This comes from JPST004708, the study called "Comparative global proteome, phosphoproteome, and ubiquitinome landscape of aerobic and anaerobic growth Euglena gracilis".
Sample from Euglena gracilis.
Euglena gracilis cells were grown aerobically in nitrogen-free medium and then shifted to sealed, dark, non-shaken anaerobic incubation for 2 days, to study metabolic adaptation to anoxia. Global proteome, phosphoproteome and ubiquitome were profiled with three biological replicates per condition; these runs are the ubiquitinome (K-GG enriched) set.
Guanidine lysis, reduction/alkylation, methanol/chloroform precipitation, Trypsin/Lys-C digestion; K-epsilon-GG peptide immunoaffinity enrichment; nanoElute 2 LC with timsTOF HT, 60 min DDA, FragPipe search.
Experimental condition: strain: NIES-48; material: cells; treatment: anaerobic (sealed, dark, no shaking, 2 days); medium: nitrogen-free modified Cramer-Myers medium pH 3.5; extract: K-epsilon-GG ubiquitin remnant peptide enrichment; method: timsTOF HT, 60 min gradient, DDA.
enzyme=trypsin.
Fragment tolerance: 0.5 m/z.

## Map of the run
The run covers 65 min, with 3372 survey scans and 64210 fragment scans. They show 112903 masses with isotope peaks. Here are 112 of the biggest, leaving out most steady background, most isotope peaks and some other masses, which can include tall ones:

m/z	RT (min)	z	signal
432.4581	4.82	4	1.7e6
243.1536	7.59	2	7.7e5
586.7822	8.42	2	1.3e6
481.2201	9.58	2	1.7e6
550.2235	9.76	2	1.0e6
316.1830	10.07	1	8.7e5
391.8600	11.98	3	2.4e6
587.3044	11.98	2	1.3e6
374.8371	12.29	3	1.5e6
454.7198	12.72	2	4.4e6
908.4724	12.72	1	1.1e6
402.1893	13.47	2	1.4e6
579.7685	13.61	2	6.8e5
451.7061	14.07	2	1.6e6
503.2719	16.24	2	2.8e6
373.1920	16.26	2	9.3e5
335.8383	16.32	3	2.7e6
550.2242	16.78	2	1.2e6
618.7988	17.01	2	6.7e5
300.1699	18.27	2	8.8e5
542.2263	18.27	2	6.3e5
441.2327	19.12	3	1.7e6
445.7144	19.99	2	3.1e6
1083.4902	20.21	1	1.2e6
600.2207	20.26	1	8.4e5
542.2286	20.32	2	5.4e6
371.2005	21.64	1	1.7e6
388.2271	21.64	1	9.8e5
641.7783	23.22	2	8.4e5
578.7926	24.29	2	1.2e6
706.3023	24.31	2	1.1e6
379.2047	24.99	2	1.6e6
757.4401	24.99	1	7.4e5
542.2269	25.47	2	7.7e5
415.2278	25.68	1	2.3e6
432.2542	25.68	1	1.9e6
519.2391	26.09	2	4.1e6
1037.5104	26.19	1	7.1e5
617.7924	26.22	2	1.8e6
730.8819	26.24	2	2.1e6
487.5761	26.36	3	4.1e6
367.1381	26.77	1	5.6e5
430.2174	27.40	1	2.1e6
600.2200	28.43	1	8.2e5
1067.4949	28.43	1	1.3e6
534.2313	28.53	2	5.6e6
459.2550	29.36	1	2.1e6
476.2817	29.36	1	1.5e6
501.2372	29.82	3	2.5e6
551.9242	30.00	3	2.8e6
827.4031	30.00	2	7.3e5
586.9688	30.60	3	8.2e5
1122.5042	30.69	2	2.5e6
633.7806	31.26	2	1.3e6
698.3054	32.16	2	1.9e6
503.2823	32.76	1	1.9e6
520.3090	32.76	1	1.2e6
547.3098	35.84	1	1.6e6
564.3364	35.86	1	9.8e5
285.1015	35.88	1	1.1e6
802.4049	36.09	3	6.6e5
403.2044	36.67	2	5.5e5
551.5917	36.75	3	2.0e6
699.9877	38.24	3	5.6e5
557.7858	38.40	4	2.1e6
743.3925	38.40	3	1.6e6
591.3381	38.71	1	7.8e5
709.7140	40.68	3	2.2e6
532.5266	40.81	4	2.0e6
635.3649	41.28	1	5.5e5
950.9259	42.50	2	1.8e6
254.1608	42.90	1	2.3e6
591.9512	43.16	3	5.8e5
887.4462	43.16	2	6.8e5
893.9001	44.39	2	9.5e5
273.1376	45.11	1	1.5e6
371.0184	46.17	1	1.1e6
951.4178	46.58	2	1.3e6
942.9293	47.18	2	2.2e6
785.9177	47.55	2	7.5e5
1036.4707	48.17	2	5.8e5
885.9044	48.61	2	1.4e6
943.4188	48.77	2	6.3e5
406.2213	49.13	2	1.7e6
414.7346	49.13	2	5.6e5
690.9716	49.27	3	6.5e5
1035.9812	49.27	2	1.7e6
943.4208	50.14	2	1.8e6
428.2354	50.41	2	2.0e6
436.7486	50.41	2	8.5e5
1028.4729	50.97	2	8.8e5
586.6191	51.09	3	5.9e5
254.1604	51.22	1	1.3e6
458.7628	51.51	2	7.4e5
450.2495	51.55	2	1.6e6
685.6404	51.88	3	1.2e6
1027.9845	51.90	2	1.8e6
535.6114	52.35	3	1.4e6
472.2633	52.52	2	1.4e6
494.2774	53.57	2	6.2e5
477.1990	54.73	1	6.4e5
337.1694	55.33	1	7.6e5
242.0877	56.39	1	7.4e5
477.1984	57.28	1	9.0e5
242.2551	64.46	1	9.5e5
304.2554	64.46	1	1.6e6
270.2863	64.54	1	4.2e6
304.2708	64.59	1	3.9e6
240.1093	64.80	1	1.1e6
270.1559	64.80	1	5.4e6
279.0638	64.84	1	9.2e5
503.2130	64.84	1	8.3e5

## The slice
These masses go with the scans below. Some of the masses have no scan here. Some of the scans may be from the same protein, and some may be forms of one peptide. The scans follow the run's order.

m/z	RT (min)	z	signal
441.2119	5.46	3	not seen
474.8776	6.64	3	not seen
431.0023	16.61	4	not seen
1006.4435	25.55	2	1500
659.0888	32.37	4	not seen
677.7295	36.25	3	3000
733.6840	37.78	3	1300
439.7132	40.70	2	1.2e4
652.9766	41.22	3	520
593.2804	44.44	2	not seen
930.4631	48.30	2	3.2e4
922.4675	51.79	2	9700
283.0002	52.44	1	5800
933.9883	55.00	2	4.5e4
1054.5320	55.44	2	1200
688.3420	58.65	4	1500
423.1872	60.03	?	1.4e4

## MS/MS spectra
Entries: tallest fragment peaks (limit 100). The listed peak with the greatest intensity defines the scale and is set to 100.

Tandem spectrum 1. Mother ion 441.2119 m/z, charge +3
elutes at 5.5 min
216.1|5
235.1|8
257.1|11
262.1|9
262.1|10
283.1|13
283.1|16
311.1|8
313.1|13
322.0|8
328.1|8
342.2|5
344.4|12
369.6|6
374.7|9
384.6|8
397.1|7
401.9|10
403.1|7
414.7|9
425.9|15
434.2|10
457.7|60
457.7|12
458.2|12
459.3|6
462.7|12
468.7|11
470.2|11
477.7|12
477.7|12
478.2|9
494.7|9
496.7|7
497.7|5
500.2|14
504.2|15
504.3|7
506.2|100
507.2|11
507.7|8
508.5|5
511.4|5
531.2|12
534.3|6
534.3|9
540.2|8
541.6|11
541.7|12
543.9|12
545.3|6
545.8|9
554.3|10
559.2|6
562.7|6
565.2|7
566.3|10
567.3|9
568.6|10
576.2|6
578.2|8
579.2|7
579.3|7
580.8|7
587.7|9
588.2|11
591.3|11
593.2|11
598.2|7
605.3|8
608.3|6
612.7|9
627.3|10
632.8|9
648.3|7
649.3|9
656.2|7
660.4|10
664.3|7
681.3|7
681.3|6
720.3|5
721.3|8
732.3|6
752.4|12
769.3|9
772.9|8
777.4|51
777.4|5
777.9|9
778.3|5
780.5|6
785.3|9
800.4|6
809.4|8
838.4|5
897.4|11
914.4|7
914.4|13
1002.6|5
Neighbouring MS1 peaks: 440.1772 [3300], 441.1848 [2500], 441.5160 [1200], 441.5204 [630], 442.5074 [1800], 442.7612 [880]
Annotation: y2 262.1, y3 504.2, y4 591.3, y5 648.3, y6 777.4, y7 914.4, y7++ 457.7, y8++ 506.2, y9++ 587.7, b2 311.1, b4 545.3, a2 283.1
Sequences that fit:
1. FYPHEGSK(+114.04)DK (near certain)
From: Phosphoglycerate kinase (PGKS, Q66PT2, Euglena gracilis)

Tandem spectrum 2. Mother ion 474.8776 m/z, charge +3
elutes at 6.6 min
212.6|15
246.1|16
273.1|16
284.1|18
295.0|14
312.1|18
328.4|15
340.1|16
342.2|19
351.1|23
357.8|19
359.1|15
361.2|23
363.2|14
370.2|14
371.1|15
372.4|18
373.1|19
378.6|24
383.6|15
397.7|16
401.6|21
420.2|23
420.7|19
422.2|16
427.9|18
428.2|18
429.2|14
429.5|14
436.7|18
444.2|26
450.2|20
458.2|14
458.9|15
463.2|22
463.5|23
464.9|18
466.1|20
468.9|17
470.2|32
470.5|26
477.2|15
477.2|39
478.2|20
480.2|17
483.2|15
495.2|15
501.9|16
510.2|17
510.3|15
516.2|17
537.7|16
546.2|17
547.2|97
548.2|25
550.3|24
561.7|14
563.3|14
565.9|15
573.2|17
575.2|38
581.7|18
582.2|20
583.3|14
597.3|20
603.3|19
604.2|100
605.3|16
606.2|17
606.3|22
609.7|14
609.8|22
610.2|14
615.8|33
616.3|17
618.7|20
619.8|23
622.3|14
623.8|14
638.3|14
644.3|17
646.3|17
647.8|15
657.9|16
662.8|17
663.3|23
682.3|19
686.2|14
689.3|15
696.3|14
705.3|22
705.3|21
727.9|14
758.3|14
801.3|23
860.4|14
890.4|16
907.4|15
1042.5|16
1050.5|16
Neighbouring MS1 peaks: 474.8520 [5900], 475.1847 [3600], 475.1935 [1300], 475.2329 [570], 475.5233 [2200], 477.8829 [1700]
Annotation: y3 361.2, y5 547.2, y6 604.2, y7 705.3, y9 907.4, y10++ 575.2, y11++ 618.7, b3 516.2, b4 603.3, y4-H2O 458.2, b11-H2O++ 615.8, a2 246.1, y5 13C 548.2, y6 13C 605.3
Sequences that fit:
1. WSK(+114.04)SDTGADGER (very likely)
From: Elongation factor 2 (EF2, Q9M655, Euglena gracilis)

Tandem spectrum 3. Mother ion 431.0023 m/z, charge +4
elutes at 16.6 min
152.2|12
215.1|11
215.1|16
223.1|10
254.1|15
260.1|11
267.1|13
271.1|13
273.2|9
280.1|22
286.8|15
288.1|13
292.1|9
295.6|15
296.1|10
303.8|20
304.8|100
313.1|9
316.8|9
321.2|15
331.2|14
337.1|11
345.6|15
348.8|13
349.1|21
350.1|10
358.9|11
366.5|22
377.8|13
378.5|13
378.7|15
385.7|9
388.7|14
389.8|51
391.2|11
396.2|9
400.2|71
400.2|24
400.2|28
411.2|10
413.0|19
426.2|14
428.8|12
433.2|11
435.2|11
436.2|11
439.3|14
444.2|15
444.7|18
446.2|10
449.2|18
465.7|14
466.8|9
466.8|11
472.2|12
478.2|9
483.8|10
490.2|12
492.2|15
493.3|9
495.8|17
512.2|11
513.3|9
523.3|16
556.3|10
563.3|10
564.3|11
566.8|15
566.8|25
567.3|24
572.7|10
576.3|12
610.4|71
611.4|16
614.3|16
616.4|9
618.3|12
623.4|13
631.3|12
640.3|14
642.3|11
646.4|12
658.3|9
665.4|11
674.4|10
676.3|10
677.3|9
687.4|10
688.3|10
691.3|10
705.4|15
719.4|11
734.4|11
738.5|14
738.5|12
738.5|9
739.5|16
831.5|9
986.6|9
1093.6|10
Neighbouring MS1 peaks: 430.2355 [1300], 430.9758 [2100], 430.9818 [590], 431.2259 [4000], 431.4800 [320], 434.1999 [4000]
Annotation: y4 400.2, y6 610.4, y11++ 566.8, y12++ 616.4, b3 292.1, b5 490.2, b7 676.3, b10++ 492.2, b11++ 556.3, b7-H2O 658.3, y10++ or y15+++ 523.3, y7 or b15++ 738.5, y6 13C 611.4
Sequences that fit:
1. GPHTPVSLGHKPIPGVK (near certain)
From: 60S large subunit ribosomal protein eL34 (A0A7L5NVS1, Euglena gracilis)

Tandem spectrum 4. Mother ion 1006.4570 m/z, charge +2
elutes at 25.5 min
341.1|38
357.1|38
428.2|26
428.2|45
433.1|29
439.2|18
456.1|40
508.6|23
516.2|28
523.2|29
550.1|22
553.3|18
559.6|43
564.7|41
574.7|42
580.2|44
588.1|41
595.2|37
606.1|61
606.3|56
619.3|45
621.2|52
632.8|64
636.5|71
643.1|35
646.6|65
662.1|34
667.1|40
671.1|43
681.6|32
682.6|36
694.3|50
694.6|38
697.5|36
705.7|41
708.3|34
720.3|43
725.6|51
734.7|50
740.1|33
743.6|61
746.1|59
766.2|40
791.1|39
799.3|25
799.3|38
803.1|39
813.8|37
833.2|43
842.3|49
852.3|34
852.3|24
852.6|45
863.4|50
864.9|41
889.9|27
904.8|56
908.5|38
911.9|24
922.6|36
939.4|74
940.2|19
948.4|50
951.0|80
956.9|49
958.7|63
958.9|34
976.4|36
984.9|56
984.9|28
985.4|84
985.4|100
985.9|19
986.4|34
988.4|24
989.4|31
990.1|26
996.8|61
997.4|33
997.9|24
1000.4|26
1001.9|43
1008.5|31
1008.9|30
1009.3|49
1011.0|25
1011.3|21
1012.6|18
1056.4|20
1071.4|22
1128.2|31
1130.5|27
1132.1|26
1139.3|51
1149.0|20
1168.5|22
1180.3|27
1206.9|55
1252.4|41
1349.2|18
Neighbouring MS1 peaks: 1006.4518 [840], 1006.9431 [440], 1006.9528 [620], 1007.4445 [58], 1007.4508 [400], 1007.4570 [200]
Annotation: -
Sequences that fit: unknown

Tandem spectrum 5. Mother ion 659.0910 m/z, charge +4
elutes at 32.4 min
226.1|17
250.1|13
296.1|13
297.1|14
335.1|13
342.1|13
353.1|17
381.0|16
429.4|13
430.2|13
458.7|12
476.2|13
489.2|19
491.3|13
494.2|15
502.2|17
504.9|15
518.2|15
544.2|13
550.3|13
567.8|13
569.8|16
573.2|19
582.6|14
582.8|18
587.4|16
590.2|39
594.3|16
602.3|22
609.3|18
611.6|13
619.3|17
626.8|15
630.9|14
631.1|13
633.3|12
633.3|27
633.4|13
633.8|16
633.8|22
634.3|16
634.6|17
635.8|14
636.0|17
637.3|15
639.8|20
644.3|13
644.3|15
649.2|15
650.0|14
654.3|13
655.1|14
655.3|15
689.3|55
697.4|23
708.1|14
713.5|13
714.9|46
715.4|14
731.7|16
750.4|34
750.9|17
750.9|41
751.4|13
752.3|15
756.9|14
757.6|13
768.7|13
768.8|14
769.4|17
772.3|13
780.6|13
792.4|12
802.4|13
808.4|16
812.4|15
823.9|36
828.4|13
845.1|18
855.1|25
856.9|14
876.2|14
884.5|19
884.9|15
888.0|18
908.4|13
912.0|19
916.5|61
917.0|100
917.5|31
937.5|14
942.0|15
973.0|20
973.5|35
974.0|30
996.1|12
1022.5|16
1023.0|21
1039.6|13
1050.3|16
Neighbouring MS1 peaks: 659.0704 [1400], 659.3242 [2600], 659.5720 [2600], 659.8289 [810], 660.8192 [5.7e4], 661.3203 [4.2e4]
Annotation: y12++ 633.3, y13++ 714.9, y14++ 750.9, y15++ 823.9, y17++ 888.0, y18++ 917.0, y19++ 973.5, y20++ 1022.5, b5 590.2, b6 689.3, b7 802.4
Sequences that fit:
1. TVNQM(+15.99)VIGGAM(+15.99)AYTFLKAQGKSTGK (near certain)
From: Phosphoglycerate kinase (PGKS, Q66PT2, Euglena gracilis)

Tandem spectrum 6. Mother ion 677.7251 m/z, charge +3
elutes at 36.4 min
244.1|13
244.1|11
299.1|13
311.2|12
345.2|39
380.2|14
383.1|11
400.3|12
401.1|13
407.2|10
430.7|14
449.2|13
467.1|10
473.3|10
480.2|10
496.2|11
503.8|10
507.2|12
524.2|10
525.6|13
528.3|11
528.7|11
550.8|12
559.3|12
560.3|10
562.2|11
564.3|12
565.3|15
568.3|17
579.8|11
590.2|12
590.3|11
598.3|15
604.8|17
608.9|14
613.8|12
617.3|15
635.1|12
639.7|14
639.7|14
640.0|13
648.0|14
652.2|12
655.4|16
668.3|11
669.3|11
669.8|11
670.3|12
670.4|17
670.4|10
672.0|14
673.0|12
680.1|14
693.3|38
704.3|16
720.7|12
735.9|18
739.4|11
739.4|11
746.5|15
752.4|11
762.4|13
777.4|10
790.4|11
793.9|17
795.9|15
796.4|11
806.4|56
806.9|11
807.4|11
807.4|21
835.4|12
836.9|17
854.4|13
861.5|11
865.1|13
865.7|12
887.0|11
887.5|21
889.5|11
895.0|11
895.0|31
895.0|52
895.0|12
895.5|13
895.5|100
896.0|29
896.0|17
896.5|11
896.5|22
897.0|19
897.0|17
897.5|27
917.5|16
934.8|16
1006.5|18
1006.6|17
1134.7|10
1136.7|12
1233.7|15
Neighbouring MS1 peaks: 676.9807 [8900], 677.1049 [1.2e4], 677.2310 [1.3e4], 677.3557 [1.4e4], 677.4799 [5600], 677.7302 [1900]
Annotation: y3 345.2, y5 473.3, y7 693.3, y8 806.4, y10 1006.5, y10++ 503.8, y11 1134.7, y12 1233.7, y12++ 617.3, y14++ 739.4, y15++ 795.9, y17++ 895.5, b8 897.5
Sequences that fit:
1. NKPTLIMVKTVIGYGAPTK (near certain)
From: transketolase (A6YAZ5, Euglena gracilis)

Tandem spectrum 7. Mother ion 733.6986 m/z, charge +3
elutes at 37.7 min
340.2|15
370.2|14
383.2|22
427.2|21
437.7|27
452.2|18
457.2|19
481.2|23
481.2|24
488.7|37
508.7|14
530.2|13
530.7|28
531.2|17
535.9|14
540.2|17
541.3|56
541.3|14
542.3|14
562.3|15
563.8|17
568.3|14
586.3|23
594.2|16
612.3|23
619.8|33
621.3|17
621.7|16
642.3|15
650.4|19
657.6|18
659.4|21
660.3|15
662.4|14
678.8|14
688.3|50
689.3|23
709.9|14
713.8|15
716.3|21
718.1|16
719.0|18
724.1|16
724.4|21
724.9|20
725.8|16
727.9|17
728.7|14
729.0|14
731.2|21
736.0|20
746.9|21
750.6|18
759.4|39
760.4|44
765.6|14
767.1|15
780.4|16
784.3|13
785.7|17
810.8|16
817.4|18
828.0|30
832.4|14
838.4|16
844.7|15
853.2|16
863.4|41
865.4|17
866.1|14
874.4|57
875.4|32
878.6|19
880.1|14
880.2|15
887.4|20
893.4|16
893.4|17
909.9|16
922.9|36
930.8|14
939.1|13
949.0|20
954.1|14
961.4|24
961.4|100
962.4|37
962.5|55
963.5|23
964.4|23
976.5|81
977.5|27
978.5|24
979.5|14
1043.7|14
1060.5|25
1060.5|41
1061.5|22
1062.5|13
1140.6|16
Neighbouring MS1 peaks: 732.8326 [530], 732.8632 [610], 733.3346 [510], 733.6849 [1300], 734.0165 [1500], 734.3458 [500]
Annotation: y3 383.2, y5 541.3, y6 688.3, y7 759.4, y8 874.4, y9 961.4, y9++ 481.2, y10 1060.5, y10++ 530.7, y11++ 612.3, y17++ 922.9, b3 427.2, b7 863.4, b8 976.5, b8++ 488.7, b10++ 619.8, b5-H2O 659.4, y6 13C 689.3, y8 13C 875.4, y9 13C 962.4, b8 13C 977.5, y10 13C 1061.5
Sequences that fit:
1. K(+114.04)LASYADLYVSDAFGTAHR (near certain)
From: Phosphoglycerate kinase (PGKS, Q66PT2, Euglena gracilis)

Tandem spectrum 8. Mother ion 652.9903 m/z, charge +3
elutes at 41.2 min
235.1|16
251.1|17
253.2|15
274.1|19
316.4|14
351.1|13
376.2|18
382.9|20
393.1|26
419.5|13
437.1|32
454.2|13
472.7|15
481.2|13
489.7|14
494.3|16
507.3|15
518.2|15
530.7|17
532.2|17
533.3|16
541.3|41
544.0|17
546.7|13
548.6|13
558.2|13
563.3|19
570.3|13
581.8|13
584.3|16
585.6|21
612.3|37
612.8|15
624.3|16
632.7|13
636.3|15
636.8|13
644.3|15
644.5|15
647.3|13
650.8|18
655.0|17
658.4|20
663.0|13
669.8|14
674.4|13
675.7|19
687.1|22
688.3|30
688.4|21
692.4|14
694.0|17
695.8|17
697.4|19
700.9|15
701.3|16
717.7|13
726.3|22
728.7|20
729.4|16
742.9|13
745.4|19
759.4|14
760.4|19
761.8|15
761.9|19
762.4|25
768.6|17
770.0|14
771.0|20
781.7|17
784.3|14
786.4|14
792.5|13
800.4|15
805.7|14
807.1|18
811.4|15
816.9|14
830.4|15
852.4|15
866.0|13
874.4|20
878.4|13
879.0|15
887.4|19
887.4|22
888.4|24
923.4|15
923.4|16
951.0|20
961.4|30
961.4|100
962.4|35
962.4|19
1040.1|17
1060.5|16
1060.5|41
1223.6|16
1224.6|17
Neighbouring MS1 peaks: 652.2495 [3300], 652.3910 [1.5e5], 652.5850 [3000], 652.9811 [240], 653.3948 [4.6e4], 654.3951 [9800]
Compared with scan 7, the neutral mass is about 242.12 Da lighter. The peaks in common include scan 7's y6, y7, y8, y9, y9++, y10, y10++ and y11++.
Annotation: y5 541.3, y6 688.3, y7 759.4, y8 874.4, y9 961.4, y9++ 481.2, y10 1060.5, y10++ 530.7, y11 1223.6, y11++ 612.3, y13++ 726.3, y14++ 761.9, y9 13C 962.4
Sequences that fit:
1. LASYADLYVSDAFGTAHR (near certain)
From: Phosphoglycerate kinase (PGKS, Q66PT2, Euglena gracilis)

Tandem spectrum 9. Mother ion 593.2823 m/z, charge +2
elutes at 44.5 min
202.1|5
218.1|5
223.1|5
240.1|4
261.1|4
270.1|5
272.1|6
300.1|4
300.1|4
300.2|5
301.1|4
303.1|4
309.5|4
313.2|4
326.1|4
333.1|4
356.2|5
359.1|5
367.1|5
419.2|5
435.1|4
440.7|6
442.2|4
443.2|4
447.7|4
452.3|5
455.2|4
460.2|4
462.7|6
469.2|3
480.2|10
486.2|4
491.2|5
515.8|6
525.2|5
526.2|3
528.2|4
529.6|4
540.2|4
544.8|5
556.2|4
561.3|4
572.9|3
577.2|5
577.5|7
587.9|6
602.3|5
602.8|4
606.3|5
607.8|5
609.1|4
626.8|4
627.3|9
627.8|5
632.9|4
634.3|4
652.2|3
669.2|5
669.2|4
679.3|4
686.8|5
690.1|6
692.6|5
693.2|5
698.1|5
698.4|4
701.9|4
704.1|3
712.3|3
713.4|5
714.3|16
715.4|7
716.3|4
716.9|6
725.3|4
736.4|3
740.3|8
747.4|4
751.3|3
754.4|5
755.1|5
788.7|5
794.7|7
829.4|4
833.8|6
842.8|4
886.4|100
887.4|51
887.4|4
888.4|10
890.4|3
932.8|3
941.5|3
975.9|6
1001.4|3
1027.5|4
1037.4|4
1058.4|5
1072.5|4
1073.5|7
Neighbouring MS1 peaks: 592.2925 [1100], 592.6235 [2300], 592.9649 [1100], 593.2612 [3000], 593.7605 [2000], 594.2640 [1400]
Annotation: y2 218.1, y3 333.1, y4 480.2, y5 627.3, y6 714.3, y7 829.4, y8 886.4, y9 1072.5, b2 300.2, a2 272.1, y6 13C 715.4, y8 13C 887.4
Sequences that fit:
1. LWGDSFFDAK (near certain)
From: Elongation factor 2 (EF2, Q9M655, Euglena gracilis)

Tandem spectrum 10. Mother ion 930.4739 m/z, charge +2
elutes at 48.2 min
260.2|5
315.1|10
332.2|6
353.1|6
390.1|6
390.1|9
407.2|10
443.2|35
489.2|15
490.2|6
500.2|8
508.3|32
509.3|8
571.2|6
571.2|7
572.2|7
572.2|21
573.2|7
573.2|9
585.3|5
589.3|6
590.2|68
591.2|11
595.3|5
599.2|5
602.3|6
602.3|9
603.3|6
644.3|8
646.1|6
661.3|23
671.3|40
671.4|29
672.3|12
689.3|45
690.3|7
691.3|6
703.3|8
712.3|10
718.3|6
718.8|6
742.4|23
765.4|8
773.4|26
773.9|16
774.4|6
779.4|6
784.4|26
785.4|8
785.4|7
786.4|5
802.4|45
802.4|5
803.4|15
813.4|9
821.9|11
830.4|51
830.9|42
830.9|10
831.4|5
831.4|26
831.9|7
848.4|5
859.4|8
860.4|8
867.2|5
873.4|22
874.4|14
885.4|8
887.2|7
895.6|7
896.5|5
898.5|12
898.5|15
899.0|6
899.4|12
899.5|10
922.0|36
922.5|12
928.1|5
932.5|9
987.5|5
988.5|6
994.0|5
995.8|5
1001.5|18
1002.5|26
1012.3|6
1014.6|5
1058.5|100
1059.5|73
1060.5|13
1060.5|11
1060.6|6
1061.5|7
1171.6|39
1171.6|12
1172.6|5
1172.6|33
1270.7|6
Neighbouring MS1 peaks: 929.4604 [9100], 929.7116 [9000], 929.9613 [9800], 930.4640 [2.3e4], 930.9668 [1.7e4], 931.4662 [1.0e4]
Against scan 5, the neutral mass is about 773.40 Da lighter. The peaks in common include that scan's b5, b6 and b7.
Annotation: y2 260.2, y3 407.2, y4 508.3, y5 671.4, y6 742.4, y7 873.4, y9 1001.5, y10 1058.5, y11 1171.6, y12 1270.7, y14++ 773.4, y15++ 830.4, b3 315.1, b4 443.2, b5 590.2, b6 689.3, b7 802.4, b8 859.4, b10 987.5, y3-NH3 390.1, b5-H2O 572.2, b7-H2O 784.4, b9-H2O 898.5, a6 661.3, y4 13C 509.3, b5 13C 591.2, b6 13C 690.3, y7 13C 874.4, y10 13C 1059.5
Sequences that fit:
1. TVNQM(+15.99)VIGGAMAYTFLK (near certain)
From: Phosphoglycerate kinase (PGKS, Q66PT2, Euglena gracilis)

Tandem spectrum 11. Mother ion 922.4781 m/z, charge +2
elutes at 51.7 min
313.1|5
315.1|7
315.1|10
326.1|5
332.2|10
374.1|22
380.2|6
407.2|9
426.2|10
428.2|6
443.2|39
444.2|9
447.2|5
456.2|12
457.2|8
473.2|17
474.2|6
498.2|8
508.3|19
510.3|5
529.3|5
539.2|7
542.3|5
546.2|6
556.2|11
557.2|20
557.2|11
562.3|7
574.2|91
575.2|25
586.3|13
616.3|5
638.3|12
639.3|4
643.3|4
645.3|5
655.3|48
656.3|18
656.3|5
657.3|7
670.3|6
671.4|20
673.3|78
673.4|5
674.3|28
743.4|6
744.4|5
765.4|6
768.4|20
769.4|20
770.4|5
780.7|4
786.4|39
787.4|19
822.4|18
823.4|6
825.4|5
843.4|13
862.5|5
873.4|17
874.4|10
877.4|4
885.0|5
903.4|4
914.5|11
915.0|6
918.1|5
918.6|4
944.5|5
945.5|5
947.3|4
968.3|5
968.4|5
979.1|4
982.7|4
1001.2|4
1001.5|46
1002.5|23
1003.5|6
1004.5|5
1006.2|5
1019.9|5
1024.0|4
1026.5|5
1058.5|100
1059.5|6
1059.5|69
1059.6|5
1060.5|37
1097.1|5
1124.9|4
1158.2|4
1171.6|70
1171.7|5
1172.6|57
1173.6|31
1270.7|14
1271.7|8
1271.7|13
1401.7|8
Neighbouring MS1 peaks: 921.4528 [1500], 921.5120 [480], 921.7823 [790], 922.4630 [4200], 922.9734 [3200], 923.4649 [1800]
Against scan 10, this peptide measures about 15.99 Da lighter. Shared peaks include that scan's y3, y4, y5, y7, y9, y10, y11 and y12. Shifted by that mass, divided by the ion's charge: that scan's b5 to 574.2, b6 to 673.3, b7 to 786.4, b8 to 843.4, y14++ to 765.4.
Annotation: y3 407.2, y4 508.3, y5 671.4, y7 873.4, y8 944.5, y8++ 473.2, y9 1001.5, y10 1058.5, y11 1171.6, y11++ 586.3, y12 1270.7, y13 1401.7, y14++ 765.4, y15++ 822.4, b3 315.1, b4 443.2, b5 574.2, b6 673.3, b7 786.4, b8 843.4, b4-NH3 426.2, b5-H2O 556.2, b5-NH3 557.2, b6-H2O 655.3, b7-H2O 768.4, b7-NH3 769.4, b8-H2O 825.4, a5 546.2, a6 645.3, precursor-NH3++ 914.5, b4 13C 444.2, b5 13C 575.2, b7-NH3 13C 770.4, b7 13C 787.4, y7 13C 874.4, y9 13C 1002.5, y10 13C 1059.5, y12 13C 1271.7
Sequences that fit:
1. TVNQMVIGGAMAYTFLK (near certain)
From: Phosphoglycerate kinase (PGKS, Q66PT2, Euglena gracilis)

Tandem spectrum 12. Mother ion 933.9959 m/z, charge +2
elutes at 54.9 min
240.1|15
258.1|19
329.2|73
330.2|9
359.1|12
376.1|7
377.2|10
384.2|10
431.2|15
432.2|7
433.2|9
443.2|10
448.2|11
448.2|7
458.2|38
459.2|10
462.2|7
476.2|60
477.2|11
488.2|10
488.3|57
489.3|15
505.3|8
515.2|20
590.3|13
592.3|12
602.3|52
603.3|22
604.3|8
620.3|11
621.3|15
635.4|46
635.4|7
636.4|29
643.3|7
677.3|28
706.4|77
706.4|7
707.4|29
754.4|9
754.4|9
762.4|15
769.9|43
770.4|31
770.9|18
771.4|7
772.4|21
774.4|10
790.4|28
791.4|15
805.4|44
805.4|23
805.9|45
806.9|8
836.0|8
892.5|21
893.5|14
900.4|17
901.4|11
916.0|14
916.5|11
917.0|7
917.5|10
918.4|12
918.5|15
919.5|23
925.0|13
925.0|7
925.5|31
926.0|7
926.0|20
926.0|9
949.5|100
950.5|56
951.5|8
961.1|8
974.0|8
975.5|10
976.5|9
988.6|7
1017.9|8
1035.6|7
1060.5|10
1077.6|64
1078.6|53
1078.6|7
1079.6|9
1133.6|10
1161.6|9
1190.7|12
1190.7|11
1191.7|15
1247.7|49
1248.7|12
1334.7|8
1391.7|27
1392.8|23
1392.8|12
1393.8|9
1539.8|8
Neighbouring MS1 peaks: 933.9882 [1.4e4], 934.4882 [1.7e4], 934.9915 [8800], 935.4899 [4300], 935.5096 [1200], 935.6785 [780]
Annotation: y4 488.3, y5 635.4, y6 706.4, y7 892.5, y8 949.5, y9 1077.6, y10 1190.7, y11 1247.7, y12 1334.7, y13 1391.7, y14++ 769.9, y15++ 805.9, b3 258.1, b4 329.2, b5 476.2, b7 620.3, b8 677.3, b9 790.4, b10 918.5, b11 975.5, b12 1161.6, y9-NH3 1060.5, b3-H2O 240.1, b5-H2O 458.2, b6-H2O 515.2, b7-H2O 602.3, b9-H2O 772.4, b10-H2O 900.4, a5 448.2, a6 505.3, a7 592.3, a9 762.4, a12 1133.6, precursor-H2O++ 925.0, b5-H2O 13C 459.2, b5 13C 477.2, y4 13C 489.3, b7-H2O 13C 603.3, b9 13C 791.4, y7 13C 893.5, y8 13C 950.5, y9 13C 1078.6, y11 13C 1248.7, y13 13C 1392.8
Sequences that fit:
1. GTVAFGSGLQGWAFTLVR (near certain)
From: Elongation factor 2 (EF2, Q9M655, Euglena gracilis)

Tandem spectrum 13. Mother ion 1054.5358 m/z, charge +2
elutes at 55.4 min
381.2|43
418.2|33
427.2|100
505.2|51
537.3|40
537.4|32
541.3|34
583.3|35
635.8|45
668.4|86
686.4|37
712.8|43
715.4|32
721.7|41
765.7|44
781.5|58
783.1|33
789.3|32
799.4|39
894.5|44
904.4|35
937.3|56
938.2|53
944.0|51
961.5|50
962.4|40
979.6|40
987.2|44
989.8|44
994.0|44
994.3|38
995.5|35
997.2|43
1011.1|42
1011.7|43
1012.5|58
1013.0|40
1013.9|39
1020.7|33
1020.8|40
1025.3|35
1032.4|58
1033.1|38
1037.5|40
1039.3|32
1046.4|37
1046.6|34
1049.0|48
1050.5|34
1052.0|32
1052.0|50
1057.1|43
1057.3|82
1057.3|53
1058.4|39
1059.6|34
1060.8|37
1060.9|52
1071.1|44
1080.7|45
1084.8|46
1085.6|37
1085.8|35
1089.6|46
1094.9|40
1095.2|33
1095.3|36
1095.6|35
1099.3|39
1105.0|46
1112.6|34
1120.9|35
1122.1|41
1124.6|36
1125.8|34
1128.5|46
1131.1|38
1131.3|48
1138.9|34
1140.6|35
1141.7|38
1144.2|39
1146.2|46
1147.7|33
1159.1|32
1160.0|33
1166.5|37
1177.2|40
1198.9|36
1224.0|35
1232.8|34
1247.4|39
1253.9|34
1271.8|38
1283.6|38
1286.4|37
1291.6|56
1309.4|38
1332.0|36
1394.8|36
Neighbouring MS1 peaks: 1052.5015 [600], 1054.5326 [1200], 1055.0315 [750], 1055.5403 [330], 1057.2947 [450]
Annotation: y4 537.3, y8 1012.5, y9 1141.7, b4 427.2, b6 668.4, b7 781.5
Sequences that fit:
1. AILELQLDAEEAFQSFQR (very likely)
From: Elongation factor 2 (EF2, Q9M655, Euglena gracilis)

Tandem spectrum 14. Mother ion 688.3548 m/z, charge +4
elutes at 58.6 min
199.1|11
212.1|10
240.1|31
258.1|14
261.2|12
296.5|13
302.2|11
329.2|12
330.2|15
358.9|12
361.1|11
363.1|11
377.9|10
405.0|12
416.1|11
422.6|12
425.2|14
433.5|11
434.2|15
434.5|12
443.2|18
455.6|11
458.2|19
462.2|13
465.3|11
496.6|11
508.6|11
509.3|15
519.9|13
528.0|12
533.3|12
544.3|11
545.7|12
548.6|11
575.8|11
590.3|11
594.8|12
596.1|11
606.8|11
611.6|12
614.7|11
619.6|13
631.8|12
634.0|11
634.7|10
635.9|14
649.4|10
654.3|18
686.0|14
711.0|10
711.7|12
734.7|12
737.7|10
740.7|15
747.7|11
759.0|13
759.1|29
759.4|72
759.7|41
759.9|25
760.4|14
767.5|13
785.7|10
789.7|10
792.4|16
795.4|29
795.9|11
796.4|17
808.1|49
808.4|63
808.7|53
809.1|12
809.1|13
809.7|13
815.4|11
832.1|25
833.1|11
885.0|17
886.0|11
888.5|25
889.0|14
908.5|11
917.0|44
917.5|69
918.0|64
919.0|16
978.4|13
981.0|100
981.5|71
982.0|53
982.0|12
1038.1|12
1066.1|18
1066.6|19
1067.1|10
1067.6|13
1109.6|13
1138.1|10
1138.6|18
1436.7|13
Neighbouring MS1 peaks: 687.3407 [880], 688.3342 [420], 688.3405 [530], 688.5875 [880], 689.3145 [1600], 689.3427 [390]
Annotation: y12++ 759.7, y13++ 795.4, y14++ 888.5, y15++ 917.5, y16++ 981.0, y18++ 1066.1, y19++ 1109.6, y20++ 1138.1, y20+++ 759.4, y21+++ 808.4, b3 258.1, b4 329.2, b6 533.3, b3-H2O 240.1, b5-H2O 458.2
Sequences that fit:
1. GTVAFGSGLQGWAFTLVRFARM(+15.99)YAK (near certain)
From: Elongation factor 2 (EF2, Q9M655, Euglena gracilis)

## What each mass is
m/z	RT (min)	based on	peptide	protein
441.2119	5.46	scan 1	FYPHEGSK(+114.04)DK	PGKS
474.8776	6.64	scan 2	WSK(+114.04)SDTGADGER	EF2
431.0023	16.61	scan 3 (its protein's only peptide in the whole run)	GPHTPVSLGHKPIPGVK	60S large subunit ribosomal protein eL34 (A0A7L5NVS1) (rests on one peptide)
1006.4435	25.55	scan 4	unknown	-
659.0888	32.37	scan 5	TVNQM(+15.99)VIGGAM(+15.99)AYTFLKAQGKSTGK	PGKS
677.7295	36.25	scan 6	NKPTLIMVKTVIGYGAPTK	transketolase (A6YAZ5)
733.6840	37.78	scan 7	K(+114.04)LASYADLYVSDAFGTAHR	PGKS
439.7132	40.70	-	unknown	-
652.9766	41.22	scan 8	LASYADLYVSDAFGTAHR	PGKS
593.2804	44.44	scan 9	LWGDSFFDAK	EF2
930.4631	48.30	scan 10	TVNQM(+15.99)VIGGAMAYTFLK	PGKS
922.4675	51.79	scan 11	TVNQMVIGGAMAYTFLK	PGKS
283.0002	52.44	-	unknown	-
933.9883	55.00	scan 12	GTVAFGSGLQGWAFTLVR	EF2
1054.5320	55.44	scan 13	AILELQLDAEEAFQSFQR	EF2
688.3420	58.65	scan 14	GTVAFGSGLQGWAFTLVRFARM(+15.99)YAK	EF2
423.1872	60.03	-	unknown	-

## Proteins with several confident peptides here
- Scans 1, 5, 7, 8, 10 and 11: 5 peptides of Phosphoglycerate kinase (PGKS, Q66PT2, Euglena gracilis). These scans cover residues 124-133, 142-160 and 221-245 of its 414 residues.
- Scans 2, 9, 12, 13 and 14: 5 peptides of Elongation factor 2 (EF2, Q9M655, Euglena gracilis). These scans cover residues 130-147, 174-198, 211-220 and 224-235 of its 789 residues.